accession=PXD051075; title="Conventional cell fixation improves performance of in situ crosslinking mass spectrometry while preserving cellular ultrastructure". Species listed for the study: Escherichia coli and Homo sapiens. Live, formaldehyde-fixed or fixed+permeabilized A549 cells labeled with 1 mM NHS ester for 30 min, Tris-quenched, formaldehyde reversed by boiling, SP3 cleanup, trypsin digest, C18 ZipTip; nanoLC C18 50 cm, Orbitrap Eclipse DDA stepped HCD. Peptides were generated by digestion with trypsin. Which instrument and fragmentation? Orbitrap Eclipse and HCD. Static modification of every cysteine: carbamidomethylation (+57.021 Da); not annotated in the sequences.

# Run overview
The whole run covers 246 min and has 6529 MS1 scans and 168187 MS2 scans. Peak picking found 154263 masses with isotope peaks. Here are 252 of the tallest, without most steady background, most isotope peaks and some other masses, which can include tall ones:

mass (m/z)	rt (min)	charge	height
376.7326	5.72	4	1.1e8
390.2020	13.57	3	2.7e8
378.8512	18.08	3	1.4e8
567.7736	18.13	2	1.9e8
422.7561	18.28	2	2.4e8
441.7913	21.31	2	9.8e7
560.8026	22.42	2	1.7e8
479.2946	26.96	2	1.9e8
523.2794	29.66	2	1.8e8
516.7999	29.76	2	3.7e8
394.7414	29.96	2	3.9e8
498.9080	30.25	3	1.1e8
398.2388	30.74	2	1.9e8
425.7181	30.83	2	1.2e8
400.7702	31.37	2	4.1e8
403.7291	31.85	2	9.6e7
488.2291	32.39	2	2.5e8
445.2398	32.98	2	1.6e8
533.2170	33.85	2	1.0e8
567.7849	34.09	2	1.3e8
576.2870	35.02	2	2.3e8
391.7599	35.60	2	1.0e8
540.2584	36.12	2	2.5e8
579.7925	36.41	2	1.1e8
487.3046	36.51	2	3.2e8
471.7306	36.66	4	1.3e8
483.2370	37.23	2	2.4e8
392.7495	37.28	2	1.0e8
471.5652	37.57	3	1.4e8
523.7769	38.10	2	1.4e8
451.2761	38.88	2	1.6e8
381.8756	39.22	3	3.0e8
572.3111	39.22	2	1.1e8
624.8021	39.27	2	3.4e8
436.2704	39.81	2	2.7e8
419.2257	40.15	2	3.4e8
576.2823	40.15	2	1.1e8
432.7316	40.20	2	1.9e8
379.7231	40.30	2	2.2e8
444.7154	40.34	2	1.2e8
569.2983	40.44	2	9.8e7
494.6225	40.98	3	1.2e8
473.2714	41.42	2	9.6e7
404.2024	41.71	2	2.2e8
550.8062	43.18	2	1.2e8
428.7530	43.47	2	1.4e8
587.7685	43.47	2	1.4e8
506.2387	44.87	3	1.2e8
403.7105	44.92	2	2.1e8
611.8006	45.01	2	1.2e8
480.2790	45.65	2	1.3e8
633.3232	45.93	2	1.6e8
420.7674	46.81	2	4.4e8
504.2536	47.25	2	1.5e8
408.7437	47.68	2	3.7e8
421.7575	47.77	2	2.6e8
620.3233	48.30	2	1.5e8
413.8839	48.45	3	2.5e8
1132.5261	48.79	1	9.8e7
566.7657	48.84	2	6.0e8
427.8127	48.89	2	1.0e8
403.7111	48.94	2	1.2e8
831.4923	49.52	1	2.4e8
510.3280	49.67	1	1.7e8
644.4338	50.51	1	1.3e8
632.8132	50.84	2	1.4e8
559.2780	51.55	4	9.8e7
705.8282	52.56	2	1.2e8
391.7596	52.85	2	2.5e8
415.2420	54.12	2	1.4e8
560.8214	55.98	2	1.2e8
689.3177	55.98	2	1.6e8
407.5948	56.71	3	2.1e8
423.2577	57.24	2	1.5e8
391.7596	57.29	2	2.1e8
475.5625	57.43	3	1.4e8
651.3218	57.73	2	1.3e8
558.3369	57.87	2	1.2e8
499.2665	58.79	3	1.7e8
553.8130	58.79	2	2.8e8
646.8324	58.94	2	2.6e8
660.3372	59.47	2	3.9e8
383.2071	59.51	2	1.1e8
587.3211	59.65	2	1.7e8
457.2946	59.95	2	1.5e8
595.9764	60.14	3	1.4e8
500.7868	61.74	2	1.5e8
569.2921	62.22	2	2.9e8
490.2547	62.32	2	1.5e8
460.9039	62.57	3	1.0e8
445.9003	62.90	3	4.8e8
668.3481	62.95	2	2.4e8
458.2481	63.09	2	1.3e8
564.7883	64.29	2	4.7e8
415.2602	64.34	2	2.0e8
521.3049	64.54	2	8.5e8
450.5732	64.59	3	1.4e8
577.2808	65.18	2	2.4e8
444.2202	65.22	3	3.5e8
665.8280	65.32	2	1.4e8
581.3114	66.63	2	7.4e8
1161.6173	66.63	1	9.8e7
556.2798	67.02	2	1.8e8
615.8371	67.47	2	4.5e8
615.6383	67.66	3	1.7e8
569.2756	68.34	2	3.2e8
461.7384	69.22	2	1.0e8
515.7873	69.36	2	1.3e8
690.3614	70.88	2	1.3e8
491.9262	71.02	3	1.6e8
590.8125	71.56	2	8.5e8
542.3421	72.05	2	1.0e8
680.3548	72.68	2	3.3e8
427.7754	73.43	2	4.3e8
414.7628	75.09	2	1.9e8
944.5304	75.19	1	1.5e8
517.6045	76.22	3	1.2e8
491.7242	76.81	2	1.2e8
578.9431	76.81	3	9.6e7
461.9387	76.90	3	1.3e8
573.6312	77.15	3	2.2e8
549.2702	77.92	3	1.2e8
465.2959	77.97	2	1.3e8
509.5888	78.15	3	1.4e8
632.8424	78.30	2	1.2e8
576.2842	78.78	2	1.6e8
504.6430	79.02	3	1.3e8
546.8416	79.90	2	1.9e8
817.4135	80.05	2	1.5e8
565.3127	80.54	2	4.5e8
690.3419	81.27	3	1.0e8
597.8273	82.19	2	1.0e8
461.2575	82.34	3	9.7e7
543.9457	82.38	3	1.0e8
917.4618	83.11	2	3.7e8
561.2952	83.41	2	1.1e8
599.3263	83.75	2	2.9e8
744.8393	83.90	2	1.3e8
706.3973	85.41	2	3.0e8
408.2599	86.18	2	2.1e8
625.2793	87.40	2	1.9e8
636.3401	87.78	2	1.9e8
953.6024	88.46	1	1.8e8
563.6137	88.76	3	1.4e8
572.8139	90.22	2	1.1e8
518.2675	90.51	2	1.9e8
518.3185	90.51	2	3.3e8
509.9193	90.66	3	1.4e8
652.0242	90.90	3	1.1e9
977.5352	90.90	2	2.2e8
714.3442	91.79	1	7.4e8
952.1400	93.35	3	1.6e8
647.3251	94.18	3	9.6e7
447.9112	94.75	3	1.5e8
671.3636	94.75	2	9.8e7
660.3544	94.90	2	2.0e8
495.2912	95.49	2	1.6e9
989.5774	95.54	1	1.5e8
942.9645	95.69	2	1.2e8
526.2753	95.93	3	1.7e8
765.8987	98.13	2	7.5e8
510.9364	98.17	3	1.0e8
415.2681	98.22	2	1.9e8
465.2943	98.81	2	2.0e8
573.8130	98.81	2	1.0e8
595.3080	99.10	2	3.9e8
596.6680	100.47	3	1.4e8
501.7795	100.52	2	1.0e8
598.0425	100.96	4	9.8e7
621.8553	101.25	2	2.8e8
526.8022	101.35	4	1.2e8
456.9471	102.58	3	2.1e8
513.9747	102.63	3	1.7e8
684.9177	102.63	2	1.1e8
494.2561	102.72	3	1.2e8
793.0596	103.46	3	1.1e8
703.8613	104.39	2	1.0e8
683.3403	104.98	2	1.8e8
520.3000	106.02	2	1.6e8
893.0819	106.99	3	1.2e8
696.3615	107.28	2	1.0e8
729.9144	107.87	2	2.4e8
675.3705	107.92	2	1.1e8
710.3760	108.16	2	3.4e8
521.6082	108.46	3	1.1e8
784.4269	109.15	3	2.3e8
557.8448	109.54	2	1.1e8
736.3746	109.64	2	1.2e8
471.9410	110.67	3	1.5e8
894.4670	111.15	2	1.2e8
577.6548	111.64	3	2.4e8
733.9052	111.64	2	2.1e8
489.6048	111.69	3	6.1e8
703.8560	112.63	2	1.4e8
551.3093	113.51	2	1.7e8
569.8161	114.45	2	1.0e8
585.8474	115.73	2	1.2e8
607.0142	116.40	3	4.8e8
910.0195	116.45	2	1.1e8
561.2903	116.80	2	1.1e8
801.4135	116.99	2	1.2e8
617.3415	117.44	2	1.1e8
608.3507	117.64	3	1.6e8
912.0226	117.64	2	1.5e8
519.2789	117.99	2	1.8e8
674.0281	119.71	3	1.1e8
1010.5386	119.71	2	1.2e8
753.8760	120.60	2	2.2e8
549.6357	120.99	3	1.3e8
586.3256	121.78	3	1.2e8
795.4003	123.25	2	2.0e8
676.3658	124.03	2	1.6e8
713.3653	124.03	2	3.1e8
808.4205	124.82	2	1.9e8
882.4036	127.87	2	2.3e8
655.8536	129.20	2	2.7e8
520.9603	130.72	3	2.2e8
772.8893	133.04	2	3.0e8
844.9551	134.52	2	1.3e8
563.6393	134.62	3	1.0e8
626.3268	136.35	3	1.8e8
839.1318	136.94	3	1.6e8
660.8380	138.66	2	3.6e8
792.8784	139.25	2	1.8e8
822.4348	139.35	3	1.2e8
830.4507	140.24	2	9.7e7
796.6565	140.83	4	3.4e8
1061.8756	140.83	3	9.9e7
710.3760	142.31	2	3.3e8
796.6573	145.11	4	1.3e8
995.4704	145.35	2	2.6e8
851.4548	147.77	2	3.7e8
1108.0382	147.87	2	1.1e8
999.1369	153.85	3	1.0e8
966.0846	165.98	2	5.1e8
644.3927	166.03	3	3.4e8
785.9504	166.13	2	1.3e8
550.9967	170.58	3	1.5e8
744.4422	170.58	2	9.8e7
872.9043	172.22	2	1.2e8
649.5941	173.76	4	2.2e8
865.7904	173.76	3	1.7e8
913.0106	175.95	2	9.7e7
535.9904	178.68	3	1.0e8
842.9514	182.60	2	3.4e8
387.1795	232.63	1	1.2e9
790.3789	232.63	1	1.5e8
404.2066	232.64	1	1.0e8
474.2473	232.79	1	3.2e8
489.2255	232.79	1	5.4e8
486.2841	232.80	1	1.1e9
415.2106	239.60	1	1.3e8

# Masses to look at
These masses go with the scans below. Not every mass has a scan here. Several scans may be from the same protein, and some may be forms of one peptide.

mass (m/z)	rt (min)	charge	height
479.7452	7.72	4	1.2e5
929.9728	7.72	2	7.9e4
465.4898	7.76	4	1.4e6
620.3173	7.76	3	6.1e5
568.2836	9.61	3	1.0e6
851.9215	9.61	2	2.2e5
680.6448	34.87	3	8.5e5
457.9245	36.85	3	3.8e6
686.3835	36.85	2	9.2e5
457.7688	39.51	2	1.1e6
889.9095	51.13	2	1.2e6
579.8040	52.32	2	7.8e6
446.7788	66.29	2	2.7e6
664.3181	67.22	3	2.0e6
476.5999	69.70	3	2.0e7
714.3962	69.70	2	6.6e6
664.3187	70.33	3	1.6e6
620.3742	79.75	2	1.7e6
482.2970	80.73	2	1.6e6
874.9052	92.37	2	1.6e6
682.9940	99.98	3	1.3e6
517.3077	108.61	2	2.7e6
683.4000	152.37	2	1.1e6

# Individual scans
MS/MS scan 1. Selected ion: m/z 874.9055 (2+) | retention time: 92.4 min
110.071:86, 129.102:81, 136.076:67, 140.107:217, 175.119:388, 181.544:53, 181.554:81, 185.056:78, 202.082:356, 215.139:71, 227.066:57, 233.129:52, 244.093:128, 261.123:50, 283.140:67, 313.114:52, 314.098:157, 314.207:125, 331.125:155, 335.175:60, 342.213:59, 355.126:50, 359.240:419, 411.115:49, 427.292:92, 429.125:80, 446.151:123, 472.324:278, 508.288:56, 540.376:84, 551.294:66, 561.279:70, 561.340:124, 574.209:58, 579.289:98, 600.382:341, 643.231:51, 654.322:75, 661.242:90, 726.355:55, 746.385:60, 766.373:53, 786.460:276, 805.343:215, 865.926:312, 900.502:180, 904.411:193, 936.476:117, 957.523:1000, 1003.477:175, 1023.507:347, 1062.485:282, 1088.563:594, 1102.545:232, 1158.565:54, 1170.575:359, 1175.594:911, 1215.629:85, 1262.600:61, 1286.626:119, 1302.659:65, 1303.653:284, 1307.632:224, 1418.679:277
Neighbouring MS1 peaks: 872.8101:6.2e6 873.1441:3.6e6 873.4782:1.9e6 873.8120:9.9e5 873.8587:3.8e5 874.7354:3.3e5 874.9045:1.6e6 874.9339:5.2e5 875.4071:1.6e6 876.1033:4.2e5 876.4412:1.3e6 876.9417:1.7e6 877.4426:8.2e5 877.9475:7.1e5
Possible sequences:
#1 SNEDQSMGNWQIK[Propionyl]R (confidence 0.90)
Annotated peaks: y1 at 175.119; b2-NH3 at 185.056; b2 at 202.082; int. NE at 244.093; b3-H2O at 313.114; b3-NH3 at 314.098; b3 at 331.125; y2-NH3 at 342.213; y2 at 359.240; b4-NH3 at 429.125; b4 at 446.151; y3 at 472.324; b5 at 574.209; y4 at 600.382; b6-H2O at 643.231; b6 at 661.242; y5 at 786.460; y6 at 900.502; y7 at 957.523; y8 at 1088.563; y9-NH3 at 1158.565; y9 at 1175.594; y10-NH3 at 1286.626; y10 at 1303.653; y11 at 1418.679

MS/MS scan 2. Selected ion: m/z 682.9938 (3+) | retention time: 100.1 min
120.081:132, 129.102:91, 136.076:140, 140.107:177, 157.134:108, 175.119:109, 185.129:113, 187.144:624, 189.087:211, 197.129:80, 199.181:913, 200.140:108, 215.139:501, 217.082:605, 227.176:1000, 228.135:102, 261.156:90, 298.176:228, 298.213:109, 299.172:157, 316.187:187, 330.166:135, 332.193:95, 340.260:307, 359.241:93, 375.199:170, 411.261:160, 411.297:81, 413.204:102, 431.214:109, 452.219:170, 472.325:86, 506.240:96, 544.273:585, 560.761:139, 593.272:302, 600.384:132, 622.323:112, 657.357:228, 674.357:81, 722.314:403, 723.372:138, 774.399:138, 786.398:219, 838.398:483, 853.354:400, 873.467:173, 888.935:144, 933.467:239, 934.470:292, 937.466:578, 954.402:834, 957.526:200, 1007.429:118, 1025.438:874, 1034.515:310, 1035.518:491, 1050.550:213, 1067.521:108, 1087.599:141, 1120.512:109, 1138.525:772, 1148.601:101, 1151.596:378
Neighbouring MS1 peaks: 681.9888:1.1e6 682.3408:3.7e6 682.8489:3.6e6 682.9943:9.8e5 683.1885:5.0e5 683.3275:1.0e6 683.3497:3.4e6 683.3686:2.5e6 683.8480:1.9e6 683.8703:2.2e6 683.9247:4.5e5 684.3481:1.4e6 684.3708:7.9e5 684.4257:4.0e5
Possible sequences:
#1 NK[Propionyl]SNEDQSMGNWQIK[Propionyl]R (confidence 0.40)
Annotated peaks: y1 at 175.119; b2 at 299.172; y2 at 359.241; y3 at 472.325; y4 at 600.384; y7 at 957.526

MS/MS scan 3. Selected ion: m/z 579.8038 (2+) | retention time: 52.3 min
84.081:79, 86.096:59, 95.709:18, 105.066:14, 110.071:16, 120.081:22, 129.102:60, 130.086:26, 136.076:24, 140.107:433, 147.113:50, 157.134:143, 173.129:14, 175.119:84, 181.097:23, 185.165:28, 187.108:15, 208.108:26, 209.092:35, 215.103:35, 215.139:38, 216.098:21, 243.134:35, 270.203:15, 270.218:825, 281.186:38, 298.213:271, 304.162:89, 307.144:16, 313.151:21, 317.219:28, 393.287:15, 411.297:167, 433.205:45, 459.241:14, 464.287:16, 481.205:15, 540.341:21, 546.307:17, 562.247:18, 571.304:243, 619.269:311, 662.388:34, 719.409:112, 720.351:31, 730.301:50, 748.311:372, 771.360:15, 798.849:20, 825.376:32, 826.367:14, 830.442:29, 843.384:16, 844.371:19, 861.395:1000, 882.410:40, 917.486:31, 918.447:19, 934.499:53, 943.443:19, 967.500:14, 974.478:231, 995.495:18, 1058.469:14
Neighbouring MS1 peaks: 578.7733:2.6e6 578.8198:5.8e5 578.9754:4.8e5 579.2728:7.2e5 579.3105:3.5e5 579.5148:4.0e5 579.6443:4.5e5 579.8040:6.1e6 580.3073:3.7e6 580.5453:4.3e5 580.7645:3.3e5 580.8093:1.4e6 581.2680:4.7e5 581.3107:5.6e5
Possible sequences:
#1 K[Propionyl]LLEGEEER (confidence 0.90)
Annotated peaks: imm. L/I at 86.096; a1 at 157.134; y1 at 175.119; int. LE-CO at 215.139; int. LE at 243.134; a2 at 270.218; b2-NH3 at 281.186; b2 at 298.213; y2 at 304.162; b3-H2O at 393.287; b3 at 411.297; y3 at 433.205; b4 at 540.341; y4 at 562.247; y5 at 619.269; y6-H2O at 730.301; y6 at 748.311; y7-H2O at 843.384; y7-NH3 at 844.371; y7 at 861.395; y8 at 974.478

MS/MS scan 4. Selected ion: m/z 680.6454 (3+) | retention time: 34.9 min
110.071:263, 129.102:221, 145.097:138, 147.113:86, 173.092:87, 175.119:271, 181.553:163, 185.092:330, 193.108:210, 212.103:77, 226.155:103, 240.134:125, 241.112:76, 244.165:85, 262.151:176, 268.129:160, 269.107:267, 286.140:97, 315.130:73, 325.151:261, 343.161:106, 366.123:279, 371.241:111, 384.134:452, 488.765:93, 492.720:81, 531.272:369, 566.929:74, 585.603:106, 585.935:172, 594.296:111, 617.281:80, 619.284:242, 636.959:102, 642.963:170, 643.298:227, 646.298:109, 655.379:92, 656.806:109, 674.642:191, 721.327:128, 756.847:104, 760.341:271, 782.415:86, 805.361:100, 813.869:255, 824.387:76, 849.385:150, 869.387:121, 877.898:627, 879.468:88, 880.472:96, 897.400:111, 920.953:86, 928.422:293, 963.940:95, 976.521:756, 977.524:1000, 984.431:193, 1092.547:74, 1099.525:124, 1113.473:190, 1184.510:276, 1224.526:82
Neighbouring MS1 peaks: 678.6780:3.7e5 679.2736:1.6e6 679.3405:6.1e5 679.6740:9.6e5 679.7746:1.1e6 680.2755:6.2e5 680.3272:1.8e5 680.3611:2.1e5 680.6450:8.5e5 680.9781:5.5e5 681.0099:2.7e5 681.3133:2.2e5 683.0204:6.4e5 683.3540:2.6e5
Possible sequences:
#1 [Acetyl]-AATGANAEKAESHNDCPVR (confidence 0.99)
Annotated peaks: imm. H at 110.071; int. AT-CO at 145.097; int. AT at 173.092; y1 at 175.119; b2 at 185.092; b3-H2O at 268.129; b3 at 286.140; int. NAE at 315.130; b4-H2O at 325.151; b4 at 343.161; y3 at 371.241; y8++ at 492.720; y4 at 531.272; y16+++ at 585.603; y16+++ isotope at 585.935; y17+++ at 619.284; y18+++ at 642.963; y18+++ isotope at 643.298; y5 at 646.298; y11++ at 656.806; prec-H2O+++ at 674.642; y12++ at 721.327; y13++ at 756.847; y6 at 760.341; y14-NH3++ at 805.361; y14++ at 813.869; y15++ at 849.385; y16-NH3++ at 869.387; y16++ at 877.898; y7 at 897.400; y17++ at 928.422; y18++ at 963.940; y8 at 984.431; y9 at 1113.473; y10 at 1184.510

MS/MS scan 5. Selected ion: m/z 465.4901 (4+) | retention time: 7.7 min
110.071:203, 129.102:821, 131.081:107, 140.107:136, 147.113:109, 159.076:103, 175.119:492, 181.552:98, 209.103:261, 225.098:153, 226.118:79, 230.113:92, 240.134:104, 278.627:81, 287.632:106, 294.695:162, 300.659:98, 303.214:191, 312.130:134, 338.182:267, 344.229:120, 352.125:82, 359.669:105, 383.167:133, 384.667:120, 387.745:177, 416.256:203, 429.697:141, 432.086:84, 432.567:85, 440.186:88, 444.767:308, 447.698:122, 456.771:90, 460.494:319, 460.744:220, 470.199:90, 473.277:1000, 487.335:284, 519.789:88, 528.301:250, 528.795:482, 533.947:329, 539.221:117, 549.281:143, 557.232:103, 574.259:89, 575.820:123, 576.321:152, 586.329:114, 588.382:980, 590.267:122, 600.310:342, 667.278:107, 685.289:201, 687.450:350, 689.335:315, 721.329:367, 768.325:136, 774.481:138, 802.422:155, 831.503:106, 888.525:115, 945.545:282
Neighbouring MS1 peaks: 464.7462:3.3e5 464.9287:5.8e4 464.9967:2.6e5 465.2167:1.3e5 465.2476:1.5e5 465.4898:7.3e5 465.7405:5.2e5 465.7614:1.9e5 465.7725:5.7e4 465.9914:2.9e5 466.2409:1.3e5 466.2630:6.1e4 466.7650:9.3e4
Possible sequences:
#1 ASSHSSQTQGGGSVTK[Propionyl]KR (confidence 0.90)
Annotated peaks: imm. H at 110.071; a2 at 131.081; b2 at 159.076; y1 at 175.119; int. SH at 225.098; int. QT at 230.113; y4++ at 294.695; y2 at 303.214; int. SSH at 312.130; y5++ at 344.229; b4 at 383.167; b8-H2O++ at 384.667; y6++ at 387.745; y7++ at 416.256; int. HSSQ at 440.186; y8++ at 444.767; b5 at 470.199; y9++ at 473.277; y3 at 487.335; y10-H2O++ at 528.301; y10-NH3++ at 528.795; b6-H2O at 539.221; b6 at 557.232; y4 at 588.382; b7-H2O at 667.278; b7 at 685.289; y5 at 687.450; b8-H2O at 768.325; y6 at 774.481; y7 at 831.503; y8 at 888.525; y9 at 945.545

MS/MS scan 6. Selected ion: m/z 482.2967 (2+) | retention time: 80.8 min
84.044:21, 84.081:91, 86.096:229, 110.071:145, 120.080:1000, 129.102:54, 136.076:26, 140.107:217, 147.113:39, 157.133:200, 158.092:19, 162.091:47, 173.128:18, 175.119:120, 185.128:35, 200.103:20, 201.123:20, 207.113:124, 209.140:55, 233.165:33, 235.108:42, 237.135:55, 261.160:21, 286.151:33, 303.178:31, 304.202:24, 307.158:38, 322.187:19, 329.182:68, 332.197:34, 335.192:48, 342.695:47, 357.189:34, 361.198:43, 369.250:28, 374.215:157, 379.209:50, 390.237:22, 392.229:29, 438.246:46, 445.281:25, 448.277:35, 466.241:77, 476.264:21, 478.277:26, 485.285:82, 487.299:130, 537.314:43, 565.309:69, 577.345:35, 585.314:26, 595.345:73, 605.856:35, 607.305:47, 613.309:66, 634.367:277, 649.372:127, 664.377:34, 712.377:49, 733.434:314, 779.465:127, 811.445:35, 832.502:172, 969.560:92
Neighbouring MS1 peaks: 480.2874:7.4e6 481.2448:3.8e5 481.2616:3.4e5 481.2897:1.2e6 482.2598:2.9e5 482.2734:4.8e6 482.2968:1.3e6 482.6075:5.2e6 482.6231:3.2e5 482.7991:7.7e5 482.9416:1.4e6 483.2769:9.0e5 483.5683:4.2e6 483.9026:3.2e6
Possible sequences:
#1 AIK[Propionyl]FLSTK (confidence 0.70)
Annotated peaks: imm. K-NH3 at 84.081; imm. L/I at 86.096; imm. F at 120.080; y1-H2O at 129.102; y1 at 147.113; a2 at 157.133; b2 at 185.128; y3 at 335.192; b3 at 369.250; y6++ at 390.237; int. IK[Propionyl]F at 445.281; y4 at 448.277; y5 at 595.345; y6 at 779.465

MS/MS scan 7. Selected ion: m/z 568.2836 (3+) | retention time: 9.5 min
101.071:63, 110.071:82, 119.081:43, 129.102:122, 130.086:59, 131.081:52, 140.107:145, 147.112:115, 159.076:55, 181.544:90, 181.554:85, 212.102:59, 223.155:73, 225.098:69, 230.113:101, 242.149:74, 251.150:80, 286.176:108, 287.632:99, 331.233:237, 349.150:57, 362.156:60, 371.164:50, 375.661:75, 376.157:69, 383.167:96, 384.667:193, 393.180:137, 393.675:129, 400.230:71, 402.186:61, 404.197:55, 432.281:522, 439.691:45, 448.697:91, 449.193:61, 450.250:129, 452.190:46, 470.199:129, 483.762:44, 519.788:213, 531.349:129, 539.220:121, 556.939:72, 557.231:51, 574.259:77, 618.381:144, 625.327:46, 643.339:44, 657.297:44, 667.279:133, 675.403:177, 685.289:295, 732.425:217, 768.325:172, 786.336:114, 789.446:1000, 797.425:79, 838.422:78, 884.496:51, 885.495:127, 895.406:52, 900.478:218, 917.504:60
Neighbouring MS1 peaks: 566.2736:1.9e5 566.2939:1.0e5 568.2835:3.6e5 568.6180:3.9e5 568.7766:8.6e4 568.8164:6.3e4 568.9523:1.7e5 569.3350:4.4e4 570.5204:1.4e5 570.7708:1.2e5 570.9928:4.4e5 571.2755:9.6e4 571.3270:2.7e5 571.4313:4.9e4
Compared with scan 5, this peptide measures about 156.10 Da lighter. Recurring here: that scan's b2, b4, b5, b6 and b7. Moved by the same mass: scan 5's y2 to 147.112 (y1 here), y3 to 331.233 (y2 here), y4 to 432.281 (y3 here), y5 to 531.349 (y4 here), y6 to 618.381 (y5 here).
Possible sequences:
#1 ASSHSSQTQGGGSVTK[Propionyl]K (confidence 0.90)
Annotated peaks: imm. Q at 101.071; imm. H at 110.071; y1-H2O at 129.102; y1-NH3 at 130.086; a2 at 131.081; y1 at 147.112; b2 at 159.076; int. QT-H2O at 212.102; int. SH at 225.098; int. QT at 230.113; int. TK[Propionyl] at 286.176; y2 at 331.233; b4 at 383.167; b8-H2O++ at 384.667; b8++ at 393.675; y3 at 432.281; b9-H2O++ at 448.697; y9-H2O++ at 450.250; b5-H2O at 452.190; b5 at 470.199; y4 at 531.349; b6-H2O at 539.220; b6 at 557.231; y5 at 618.381; a7 at 657.297; b7-H2O at 667.279; y6 at 675.403; b7 at 685.289; y7 at 732.425; b8-H2O at 768.325; b8 at 786.336; y8 at 789.446; y9-NH3 at 900.478; y9 at 917.504

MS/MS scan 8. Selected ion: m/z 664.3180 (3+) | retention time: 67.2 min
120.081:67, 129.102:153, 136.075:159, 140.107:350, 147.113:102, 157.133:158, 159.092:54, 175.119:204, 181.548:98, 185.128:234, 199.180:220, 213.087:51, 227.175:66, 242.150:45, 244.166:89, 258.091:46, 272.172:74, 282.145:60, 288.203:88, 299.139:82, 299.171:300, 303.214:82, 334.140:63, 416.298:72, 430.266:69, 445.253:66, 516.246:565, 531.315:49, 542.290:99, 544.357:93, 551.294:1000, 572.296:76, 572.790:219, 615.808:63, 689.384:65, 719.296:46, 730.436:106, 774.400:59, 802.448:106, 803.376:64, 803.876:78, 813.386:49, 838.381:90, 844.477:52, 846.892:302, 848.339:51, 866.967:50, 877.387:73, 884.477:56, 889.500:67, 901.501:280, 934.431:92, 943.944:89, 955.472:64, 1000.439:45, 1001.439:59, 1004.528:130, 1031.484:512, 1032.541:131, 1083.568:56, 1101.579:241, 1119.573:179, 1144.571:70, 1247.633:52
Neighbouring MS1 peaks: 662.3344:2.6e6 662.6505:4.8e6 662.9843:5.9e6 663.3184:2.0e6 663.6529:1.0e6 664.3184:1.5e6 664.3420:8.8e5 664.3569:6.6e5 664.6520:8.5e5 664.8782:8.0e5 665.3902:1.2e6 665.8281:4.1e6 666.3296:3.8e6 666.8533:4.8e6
Possible sequences:
#1 NK[Propionyl]SNEDQSMGNWQIKR (confidence 0.90)
Annotated peaks: imm. W at 159.092; y1 at 175.119; int. QI at 242.150; b2-NH3 at 282.145; b2 at 299.171; y2 at 303.214; y3 at 416.298; y4 at 544.357; y10-NH3++ at 615.808; y5 at 730.436; y13++ at 803.376; y13++ isotope at 803.876; y14-NH3++ at 838.381; y6 at 844.477; y14++ at 846.892; y7-NH3 at 884.477; y7 at 901.501; y8 at 1032.541; y9 at 1119.573; y10 at 1247.633

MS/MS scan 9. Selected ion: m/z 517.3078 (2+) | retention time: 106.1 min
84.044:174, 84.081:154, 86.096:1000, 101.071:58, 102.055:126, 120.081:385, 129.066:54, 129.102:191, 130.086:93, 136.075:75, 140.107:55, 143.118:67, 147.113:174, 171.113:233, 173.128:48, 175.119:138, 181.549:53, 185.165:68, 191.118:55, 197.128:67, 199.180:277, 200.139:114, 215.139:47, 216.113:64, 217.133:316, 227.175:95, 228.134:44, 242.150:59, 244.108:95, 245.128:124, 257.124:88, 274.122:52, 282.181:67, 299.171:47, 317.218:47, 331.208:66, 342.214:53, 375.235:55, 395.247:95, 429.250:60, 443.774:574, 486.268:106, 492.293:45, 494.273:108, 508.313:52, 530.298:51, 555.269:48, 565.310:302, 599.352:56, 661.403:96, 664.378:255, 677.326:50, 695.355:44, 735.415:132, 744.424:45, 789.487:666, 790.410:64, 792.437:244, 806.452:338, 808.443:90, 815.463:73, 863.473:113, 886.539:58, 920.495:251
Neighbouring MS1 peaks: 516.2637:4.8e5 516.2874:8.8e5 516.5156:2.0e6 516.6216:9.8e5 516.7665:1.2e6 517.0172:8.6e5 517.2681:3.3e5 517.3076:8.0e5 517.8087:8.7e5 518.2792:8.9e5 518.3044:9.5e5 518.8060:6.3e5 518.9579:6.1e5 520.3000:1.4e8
Possible sequences:
#1 FPPK[Propionyl]FTLK (confidence 0.90)
Annotated peaks: imm. K-NH3 at 84.081; imm. L/I at 86.096; imm. F at 120.081; y1-H2O at 129.102; y1-NH3 at 130.086; y1 at 147.113; a2 at 217.133; b2 at 245.128; y6++ at 395.247; int. PK[Propionyl]F at 429.250; y7++ at 443.774; y4 at 508.313; int. PK[Propionyl]FT at 530.298; y6 at 789.487; y7 at 886.539

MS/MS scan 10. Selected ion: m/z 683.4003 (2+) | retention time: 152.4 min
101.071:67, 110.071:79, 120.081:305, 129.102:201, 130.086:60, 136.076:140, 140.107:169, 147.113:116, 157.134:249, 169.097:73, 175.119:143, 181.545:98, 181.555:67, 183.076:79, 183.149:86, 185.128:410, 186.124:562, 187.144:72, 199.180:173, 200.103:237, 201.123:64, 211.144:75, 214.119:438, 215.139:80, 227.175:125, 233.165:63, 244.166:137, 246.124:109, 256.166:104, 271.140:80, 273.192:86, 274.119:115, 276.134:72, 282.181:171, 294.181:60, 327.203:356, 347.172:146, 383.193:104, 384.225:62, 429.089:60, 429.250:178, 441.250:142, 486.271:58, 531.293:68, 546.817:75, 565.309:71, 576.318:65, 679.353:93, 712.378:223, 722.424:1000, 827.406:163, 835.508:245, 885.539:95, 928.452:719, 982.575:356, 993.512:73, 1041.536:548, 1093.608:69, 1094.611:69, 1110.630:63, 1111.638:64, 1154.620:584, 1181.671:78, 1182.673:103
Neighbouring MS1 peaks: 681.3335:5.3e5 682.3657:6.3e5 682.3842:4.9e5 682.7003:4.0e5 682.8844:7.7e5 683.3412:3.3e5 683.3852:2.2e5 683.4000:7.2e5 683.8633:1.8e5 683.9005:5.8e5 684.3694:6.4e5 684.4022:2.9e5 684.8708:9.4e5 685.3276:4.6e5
Possible sequences:
#1 LAAQFIPK[Propionyl]FFK (confidence 0.90)
Annotated peaks: imm. Q at 101.071; imm. F at 120.081; y1-H2O at 129.102; y1-NH3 at 130.086; y1 at 147.113; a2 at 157.134; b2 at 185.128; b3 at 256.166; int. AAQ at 271.140; y2 at 294.181; int. AQF at 347.172; b4 at 384.225; int. PK[Propionyl]F at 429.250; y3 at 441.250; int. QFIP at 486.271; b5 at 531.293; int. PK[Propionyl]FF at 576.318; y5 at 722.424; y6 at 835.508; y7 at 982.575; y8-NH3 at 1093.608; y8-NH3 isotope at 1094.611; y8 at 1110.630; y8 isotope at 1111.638; y9 at 1181.671; y9 isotope at 1182.673

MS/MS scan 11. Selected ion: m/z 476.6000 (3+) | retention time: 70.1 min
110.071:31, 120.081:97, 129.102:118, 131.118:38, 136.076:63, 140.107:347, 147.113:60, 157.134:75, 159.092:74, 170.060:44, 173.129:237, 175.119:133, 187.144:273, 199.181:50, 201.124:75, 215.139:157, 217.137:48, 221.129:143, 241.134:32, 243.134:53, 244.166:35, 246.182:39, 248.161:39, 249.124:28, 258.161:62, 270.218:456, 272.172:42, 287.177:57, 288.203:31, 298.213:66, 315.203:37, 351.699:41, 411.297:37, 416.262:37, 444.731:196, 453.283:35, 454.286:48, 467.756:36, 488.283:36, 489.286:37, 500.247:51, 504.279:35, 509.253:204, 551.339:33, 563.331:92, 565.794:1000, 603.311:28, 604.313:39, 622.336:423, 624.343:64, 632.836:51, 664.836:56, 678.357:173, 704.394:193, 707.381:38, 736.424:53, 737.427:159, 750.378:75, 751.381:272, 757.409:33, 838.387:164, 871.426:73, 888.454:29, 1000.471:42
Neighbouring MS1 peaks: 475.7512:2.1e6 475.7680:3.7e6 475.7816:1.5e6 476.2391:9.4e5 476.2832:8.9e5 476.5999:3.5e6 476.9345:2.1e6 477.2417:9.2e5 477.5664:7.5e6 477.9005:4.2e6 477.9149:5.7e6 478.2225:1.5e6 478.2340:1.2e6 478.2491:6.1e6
Against scan 3, this peptide measures about 269.19 Da heavier. Shared peaks include that scan's b2, b3 and y1. Shifted by that mass: that scan's y5 to 888.454 (y7 here).
Possible sequences:
#1 K[Propionyl]LLEGEEERLR (confidence 0.90)
Annotated peaks: a1 at 157.134; y1 at 175.119; int. LE-CO at 215.139; int. LE at 243.134; a2 at 270.218; y4++ at 287.177; y2 at 288.203; b2 at 298.213; y5++ at 351.699; b3 at 411.297; y7++ at 444.731; y8-H2O++ at 500.247; y8++ at 509.253; y9++ at 565.794; y10++ at 622.336; y7-NH3 at 871.426; y7 at 888.454; y8-NH3 at 1000.471

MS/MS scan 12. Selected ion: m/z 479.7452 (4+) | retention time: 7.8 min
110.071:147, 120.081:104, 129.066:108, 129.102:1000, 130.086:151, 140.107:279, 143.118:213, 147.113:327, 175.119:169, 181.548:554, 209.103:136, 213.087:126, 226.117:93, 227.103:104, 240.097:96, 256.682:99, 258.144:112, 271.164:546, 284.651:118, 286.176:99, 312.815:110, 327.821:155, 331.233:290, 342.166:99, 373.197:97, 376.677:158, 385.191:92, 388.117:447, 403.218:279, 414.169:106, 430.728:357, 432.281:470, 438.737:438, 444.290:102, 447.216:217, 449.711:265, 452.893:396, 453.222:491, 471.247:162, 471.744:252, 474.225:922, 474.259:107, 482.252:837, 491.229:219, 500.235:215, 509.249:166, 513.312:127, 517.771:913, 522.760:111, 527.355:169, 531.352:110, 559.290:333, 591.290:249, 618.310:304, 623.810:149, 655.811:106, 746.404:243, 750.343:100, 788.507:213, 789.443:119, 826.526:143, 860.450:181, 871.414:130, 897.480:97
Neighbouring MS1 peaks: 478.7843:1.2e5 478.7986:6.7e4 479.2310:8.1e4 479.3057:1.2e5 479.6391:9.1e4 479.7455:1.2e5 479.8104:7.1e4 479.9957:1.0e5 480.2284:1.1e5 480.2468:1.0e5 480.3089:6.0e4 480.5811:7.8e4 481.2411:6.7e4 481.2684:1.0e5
Possible sequences:
#1 GRASSHSSQTQGGGSVTK[Propionyl]K (confidence 0.40)
Annotated peaks: imm. H at 110.071; y1-H2O at 129.102; y1-NH3 at 130.086; y1 at 147.113; y2 at 331.233; b7++ at 342.166; b8-H2O++ at 376.677; y3 at 432.281; b9++ at 449.711; b10-H2O++ at 491.229; b10++ at 500.235; y4 at 531.352; y8 at 789.443

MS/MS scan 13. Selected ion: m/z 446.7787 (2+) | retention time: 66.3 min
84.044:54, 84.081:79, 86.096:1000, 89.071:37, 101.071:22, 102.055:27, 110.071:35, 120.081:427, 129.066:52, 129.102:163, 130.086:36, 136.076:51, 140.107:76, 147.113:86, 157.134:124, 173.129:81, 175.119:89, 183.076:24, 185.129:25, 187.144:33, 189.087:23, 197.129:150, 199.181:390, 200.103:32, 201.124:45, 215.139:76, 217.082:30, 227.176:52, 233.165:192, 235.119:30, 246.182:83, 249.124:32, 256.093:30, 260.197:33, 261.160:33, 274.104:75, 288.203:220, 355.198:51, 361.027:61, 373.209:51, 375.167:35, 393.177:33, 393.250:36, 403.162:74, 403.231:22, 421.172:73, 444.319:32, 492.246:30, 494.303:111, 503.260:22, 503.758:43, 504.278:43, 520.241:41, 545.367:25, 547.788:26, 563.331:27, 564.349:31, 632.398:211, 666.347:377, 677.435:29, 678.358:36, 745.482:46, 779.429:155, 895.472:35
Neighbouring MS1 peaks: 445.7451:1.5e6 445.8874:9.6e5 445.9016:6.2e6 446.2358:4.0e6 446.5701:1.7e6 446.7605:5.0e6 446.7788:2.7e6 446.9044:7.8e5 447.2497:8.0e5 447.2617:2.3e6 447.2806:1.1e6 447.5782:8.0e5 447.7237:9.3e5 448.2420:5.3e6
Possible sequences:
#1 FLSTK[Propionyl]LK (confidence 0.75)
Annotated peaks: imm. K-NH3 at 84.081; imm. L/I at 86.096; imm. F at 120.081; y1-H2O at 129.102; y1-NH3 at 130.086; y1 at 147.113; a2 at 233.165; y2 at 260.197; b2 at 261.160; int. STK[Propionyl]-H2O at 355.198; int. STK[Propionyl] at 373.209; y3 at 444.319; y4 at 545.367; y5 at 632.398; y6 at 745.482

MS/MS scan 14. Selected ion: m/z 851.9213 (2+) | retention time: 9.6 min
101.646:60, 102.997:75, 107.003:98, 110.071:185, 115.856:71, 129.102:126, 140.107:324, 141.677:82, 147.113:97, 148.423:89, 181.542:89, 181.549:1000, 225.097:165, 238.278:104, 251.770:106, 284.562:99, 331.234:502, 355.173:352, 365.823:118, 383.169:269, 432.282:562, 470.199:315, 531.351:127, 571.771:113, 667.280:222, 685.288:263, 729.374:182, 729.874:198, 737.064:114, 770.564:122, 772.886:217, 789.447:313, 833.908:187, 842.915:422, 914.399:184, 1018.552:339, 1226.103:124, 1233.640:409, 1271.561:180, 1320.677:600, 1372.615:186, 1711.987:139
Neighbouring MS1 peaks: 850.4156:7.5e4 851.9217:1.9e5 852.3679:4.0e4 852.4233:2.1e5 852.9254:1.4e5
Same neutral mass as scan 7, at another charge and at about the same time. Shared peaks include that scan's b4, b5, b7, y1, y2, y3, y4 and y8.
Possible sequences:
#1 ASSHSSQTQGGGSVTK[Propionyl]K (confidence 0.90)
Annotated peaks: imm. H at 110.071; y1-H2O at 129.102; y1 at 147.113; int. SH at 225.097; y2 at 331.234; a4 at 355.173; b4 at 383.169; y3 at 432.282; b5 at 470.199; y4 at 531.351; b7-H2O at 667.280; b7 at 685.288; y14++ at 729.374; y14++ isotope at 729.874; y15++ at 772.886; y8 at 789.447; prec-H2O++ at 842.915; b9 at 914.399; y10 at 1018.552; y12 at 1233.640; b14 at 1271.561; y13 at 1320.677; b15 at 1372.615

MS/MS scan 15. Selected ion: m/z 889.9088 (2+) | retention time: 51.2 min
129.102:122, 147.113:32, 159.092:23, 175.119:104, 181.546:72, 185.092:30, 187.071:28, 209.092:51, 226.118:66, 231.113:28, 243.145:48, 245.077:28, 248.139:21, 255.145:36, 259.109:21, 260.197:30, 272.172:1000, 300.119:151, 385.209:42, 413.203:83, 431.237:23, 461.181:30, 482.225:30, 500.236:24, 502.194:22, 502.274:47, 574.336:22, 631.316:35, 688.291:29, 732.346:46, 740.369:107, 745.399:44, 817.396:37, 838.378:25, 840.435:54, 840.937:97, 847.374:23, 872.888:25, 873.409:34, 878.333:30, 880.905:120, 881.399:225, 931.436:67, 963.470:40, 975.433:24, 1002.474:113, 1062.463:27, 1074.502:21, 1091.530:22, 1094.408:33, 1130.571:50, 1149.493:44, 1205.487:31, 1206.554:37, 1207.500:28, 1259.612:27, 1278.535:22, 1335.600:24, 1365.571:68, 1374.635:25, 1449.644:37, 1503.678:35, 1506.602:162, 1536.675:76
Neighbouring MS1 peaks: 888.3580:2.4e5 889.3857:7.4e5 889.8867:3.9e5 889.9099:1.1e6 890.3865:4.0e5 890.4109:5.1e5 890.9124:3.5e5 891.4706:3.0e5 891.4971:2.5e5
Possible sequences:
#1 NKSNEDQSMGNWQIK (confidence 0.99)
Annotated peaks: y1-H2O at 129.102; y1 at 147.113; imm. W at 159.092; b2-NH3 at 226.118; b2 at 243.145; y2 at 260.197; y4 at 574.336; b6 at 688.291; y6 at 745.399; prec-H2O++ at 880.905; prec-NH3++ at 881.399; y8 at 963.470; y9-NH3 at 1074.502; y9 at 1091.530; b11 at 1205.487; y10 at 1206.554; y11 at 1335.600; y12 at 1449.644; y13 at 1536.675

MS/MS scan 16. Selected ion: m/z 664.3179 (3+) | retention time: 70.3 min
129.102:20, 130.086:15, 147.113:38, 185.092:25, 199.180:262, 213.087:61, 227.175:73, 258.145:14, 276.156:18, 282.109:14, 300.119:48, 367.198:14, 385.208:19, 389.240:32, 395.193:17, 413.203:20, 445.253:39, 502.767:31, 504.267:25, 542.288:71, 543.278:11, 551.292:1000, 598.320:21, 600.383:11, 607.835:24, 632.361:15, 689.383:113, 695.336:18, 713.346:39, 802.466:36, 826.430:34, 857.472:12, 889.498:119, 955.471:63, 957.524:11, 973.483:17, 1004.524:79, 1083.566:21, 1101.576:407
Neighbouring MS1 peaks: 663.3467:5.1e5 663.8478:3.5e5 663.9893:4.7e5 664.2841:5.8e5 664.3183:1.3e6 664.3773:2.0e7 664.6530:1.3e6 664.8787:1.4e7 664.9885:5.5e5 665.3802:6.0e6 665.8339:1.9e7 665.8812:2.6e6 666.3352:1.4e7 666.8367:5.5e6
Possible sequences:
#1 NKSNEDQSMGNWQIK[Propionyl]R (confidence 0.40)
Annotated peaks: y4 at 600.383; y7 at 957.524

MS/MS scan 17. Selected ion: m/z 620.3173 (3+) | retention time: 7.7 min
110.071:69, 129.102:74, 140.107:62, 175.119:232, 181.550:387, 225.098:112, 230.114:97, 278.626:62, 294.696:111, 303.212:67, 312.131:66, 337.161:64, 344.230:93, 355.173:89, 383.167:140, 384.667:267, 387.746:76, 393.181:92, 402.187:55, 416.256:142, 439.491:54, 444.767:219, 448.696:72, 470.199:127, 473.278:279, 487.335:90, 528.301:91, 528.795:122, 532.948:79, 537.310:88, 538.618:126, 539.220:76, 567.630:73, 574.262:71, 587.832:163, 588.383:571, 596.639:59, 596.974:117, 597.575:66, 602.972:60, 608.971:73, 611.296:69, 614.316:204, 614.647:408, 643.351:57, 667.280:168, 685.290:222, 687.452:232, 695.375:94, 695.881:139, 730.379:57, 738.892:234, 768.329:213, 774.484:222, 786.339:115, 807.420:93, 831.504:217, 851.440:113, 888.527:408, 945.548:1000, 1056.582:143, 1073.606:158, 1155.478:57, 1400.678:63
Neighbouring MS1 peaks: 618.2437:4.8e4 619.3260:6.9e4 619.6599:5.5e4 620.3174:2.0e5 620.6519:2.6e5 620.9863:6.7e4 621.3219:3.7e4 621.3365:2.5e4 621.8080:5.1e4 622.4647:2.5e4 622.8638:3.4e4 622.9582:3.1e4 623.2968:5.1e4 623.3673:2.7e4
Same neutral mass as scan 5, in a different charge state and at about the same time. Shared peaks include that scan's y6, y6++, y7, y7++, y8, y8++, y9 and y9++.
Possible sequences:
#1 ASSHSSQTQGGGSVTK[Propionyl]KR (confidence 0.85)
#2 ASSHSSQTQGGGSVTKK[Propionyl]R (confidence 0.05)
The doubt is over which residue is modified.
Annotated peaks (first sequence): imm. H at 110.071; y1 at 175.119; int. SH at 225.098; int. QT at 230.114; y4++ at 294.696; y2 at 303.212; int. SSH at 312.131; y5++ at 344.230; a4 at 355.173; b4 at 383.167; b8-H2O++ at 384.667; y6++ at 387.746; y7++ at 416.256; y8++ at 444.767; b9-H2O++ at 448.696; b5 at 470.199; y9++ at 473.278; y3 at 487.335; y10-H2O++ at 528.301; y10-NH3++ at 528.795; y10++ at 537.310; y15+++ at 538.618; b6-H2O at 539.220; y16+++ at 567.630; y11++ at 587.832; y4 at 588.383; y17+++ at 596.639; y17+++ isotope at 596.974; prec-H2O+++ at 614.316; prec-NH3+++ at 614.647; y12-NH3++ at 643.351; b7-H2O at 667.280; b7 at 685.290; y5 at 687.452; y13++ at 695.375; y13++ isotope at 695.881; y14-NH3++ at 730.379; y14++ at 738.892; b8-H2O at 768.329; y6 at 774.484; b8 at 786.339; y15++ at 807.420; y7 at 831.504; y8 at 888.527; y9 at 945.548; y10-NH3 at 1056.582; y10 at 1073.606

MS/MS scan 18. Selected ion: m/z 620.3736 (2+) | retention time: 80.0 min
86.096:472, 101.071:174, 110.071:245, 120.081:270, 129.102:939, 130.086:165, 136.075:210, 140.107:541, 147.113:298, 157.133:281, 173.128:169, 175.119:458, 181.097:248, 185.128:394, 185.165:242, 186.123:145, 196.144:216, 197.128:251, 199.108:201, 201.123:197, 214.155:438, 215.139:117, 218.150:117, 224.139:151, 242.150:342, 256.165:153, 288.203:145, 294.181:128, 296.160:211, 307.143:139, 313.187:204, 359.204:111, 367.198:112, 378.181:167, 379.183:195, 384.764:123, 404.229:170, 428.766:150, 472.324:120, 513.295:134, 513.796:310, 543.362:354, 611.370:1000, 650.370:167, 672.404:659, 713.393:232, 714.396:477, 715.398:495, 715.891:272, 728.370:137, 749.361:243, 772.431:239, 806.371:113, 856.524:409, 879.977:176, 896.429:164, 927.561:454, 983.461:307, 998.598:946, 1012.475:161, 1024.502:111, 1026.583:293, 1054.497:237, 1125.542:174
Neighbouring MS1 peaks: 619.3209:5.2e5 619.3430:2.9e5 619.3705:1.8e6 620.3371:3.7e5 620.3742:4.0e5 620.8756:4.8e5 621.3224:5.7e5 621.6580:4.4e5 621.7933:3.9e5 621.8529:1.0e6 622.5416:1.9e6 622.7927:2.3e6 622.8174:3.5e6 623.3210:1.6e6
Possible sequences:
#1 QLAAK[Propionyl]EAK[Propionyl]LR (confidence 0.90)
Annotated peaks: imm. L/I at 86.096; a1 at 101.071; y1 at 175.119; a2 at 214.155; b2-H2O at 224.139; b2 at 242.150; int. LAA at 256.165; y2 at 288.203; b3-NH3 at 296.160; b3 at 313.187; b4-NH3 at 367.198; y6++ at 428.766; y3 at 472.324; y4 at 543.362; prec-H2O++ at 611.370; y5 at 672.404; y6 at 856.524; y7 at 927.561; y8 at 998.598

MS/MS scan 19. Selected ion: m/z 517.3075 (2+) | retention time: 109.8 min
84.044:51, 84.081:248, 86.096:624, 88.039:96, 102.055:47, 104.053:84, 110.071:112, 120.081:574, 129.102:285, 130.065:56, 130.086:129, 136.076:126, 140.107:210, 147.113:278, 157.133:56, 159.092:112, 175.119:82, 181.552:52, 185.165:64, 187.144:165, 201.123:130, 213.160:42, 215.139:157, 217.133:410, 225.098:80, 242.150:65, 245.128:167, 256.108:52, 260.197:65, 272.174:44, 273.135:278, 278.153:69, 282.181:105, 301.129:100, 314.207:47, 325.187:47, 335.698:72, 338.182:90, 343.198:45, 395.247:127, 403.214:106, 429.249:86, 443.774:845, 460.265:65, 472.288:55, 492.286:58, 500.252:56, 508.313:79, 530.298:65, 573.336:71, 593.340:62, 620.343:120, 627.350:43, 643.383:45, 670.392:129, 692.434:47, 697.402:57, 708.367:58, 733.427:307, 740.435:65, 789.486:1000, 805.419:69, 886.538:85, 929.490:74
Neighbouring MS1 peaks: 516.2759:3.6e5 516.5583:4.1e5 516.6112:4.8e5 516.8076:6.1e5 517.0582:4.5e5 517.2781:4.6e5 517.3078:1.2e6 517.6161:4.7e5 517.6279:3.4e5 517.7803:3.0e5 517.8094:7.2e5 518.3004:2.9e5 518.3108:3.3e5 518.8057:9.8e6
Same precursor as scan 9, but 4 min later. The peaks in common include that scan's b2, y1, y4, y6, y6++, y7 and y7++.
Possible sequences:
#1 FPPK[Propionyl]FTLK (confidence 0.90)
Annotated peaks: imm. K-NH3 at 84.081; imm. L/I at 86.096; imm. F at 120.081; y1-H2O at 129.102; y1-NH3 at 130.086; y1 at 147.113; int. TL-CO at 187.144; int. TL at 215.139; a2 at 217.133; b2 at 245.128; y2 at 260.197; int. PK[Propionyl] at 282.181; y6++ at 395.247; int. PK[Propionyl]F at 429.249; y7++ at 443.774; y4 at 508.313; int. PK[Propionyl]FT at 530.298; int. PPK[Propionyl]FT at 627.350; int. PK[Propionyl]FTL at 643.383; y5 at 692.434; int. PPK[Propionyl]FTL at 740.435; y6 at 789.486; y7 at 886.538

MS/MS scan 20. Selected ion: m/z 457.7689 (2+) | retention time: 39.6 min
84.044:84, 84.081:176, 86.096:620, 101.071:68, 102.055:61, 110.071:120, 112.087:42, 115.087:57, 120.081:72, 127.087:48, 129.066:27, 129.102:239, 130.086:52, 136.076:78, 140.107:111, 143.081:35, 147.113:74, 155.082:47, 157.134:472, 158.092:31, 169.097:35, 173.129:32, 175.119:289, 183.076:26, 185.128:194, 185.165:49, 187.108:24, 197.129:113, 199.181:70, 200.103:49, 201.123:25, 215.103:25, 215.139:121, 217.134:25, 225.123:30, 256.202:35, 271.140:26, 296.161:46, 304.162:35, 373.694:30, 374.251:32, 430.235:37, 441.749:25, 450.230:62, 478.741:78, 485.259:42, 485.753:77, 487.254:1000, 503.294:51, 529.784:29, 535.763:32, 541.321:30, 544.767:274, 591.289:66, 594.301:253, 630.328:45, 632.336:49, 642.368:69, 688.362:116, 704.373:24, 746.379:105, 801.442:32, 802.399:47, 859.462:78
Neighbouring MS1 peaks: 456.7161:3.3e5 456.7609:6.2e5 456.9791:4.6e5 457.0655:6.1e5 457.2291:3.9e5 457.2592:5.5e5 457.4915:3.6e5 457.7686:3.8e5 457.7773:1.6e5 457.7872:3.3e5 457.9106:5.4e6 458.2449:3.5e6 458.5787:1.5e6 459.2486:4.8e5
Possible sequences:
#1 LLAEK[Propionyl]ER (confidence 0.55)
Annotated peaks: imm. E-H2O at 84.044; imm. L/I at 86.096; imm. E at 102.055; imm. R-NH3 at 112.087; y1-NH3 at 158.092; y1 at 175.119; a2 at 199.181; y2 at 304.162; y5 at 688.362; y6 at 801.442

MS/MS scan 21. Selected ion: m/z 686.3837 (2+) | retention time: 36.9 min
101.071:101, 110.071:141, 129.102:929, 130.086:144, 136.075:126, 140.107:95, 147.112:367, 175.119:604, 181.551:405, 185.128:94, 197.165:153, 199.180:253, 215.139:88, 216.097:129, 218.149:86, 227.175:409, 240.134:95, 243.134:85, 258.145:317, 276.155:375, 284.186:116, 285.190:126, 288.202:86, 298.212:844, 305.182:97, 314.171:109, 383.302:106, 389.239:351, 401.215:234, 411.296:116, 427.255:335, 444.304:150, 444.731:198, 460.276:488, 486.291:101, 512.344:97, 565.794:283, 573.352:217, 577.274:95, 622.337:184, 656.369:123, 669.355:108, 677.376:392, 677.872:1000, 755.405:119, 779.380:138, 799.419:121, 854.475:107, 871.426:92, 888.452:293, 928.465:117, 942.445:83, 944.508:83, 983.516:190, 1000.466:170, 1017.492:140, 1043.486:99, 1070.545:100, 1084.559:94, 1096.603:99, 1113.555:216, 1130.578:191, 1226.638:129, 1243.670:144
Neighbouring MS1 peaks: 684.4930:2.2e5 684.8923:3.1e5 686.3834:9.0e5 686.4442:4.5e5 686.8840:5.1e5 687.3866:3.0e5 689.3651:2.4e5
Compared with scan 11, this peptide measures about 56.03 Da lighter. The peaks in common include scan 11's y1, y2, y7, y7++, y9++ and y10++.
Possible sequences:
#1 KLLEGEEERLR (confidence 0.99)
Annotated peaks: y1 at 175.119; y2 at 288.202; y3 at 444.304; y7++ at 444.731; y9++ at 565.794; y4 at 573.352; y10++ at 622.337; prec-H2O++ at 677.376; prec-NH3++ at 677.872; b7 at 799.419; y7-NH3 at 871.426; y7 at 888.452; b8 at 928.465; y8-NH3 at 1000.466; y8 at 1017.492; b9 at 1084.559; y9-NH3 at 1113.555; y9 at 1130.578; y10-NH3 at 1226.638; y10 at 1243.670

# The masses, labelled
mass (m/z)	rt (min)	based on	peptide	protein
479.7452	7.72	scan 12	GRASSHSSQTQGGGSVTK[Propionyl]K (only a guess)	LMNA, if the peptide is right
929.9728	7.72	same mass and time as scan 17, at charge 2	ASSHSSQTQGGGSVTK[Propionyl]KR (site uncertain)	LMNA
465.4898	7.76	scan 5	ASSHSSQTQGGGSVTK[Propionyl]KR	LMNA
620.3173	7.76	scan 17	ASSHSSQTQGGGSVTK[Propionyl]KR (site uncertain)	LMNA
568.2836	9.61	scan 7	ASSHSSQTQGGGSVTK[Propionyl]K	LMNA
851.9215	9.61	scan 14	ASSHSSQTQGGGSVTK[Propionyl]K	LMNA
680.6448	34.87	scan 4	[Acetyl]-AATGANAEKAESHNDCPVR	UPP1
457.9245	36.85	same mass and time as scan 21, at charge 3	KLLEGEEERLR	LMNA
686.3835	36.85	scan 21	KLLEGEEERLR	LMNA
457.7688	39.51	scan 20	LLAEK[Propionyl]ER (uncertain)	LMNA, if the peptide is right
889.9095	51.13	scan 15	NKSNEDQSMGNWQIK	LMNA
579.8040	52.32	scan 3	K[Propionyl]LLEGEEER	LMNA (or a close relative)
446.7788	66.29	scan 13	FLSTK[Propionyl]LK (uncertain)	API5, if the peptide is right
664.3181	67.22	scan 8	NK[Propionyl]SNEDQSMGNWQIKR	LMNA
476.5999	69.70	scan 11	K[Propionyl]LLEGEEERLR	LMNA
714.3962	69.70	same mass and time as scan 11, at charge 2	K[Propionyl]LLEGEEERLR	LMNA
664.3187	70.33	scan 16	NKSNEDQSMGNWQIK[Propionyl]R (only a guess)	LMNA, if the peptide is right
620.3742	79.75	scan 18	QLAAK[Propionyl]EAK[Propionyl]LR	LMNA
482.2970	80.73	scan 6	AIK[Propionyl]FLSTK (uncertain)	API5, if the peptide is right
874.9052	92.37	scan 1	SNEDQSMGNWQIK[Propionyl]R	LMNA
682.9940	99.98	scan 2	NK[Propionyl]SNEDQSMGNWQIK[Propionyl]R (only a guess)	LMNA, if the peptide is right
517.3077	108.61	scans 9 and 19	FPPK[Propionyl]FTLK	LMNA
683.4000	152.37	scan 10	LAAQFIPK[Propionyl]FFK	API5

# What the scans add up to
- Scans 1, 3, 5, 7, 8, 9, 11, 14, 15, 17, 18, 19 and 21: 9 peptides of Prelamin-A/C (LMNA, P02545). These scans cover residues 312-321, 378-388, 402-419, 456-471 and 483-490 of its 664 residues. 1 of the peptides could also come from a close relative. Scans 2, 12, 16 and 20 may belong here too.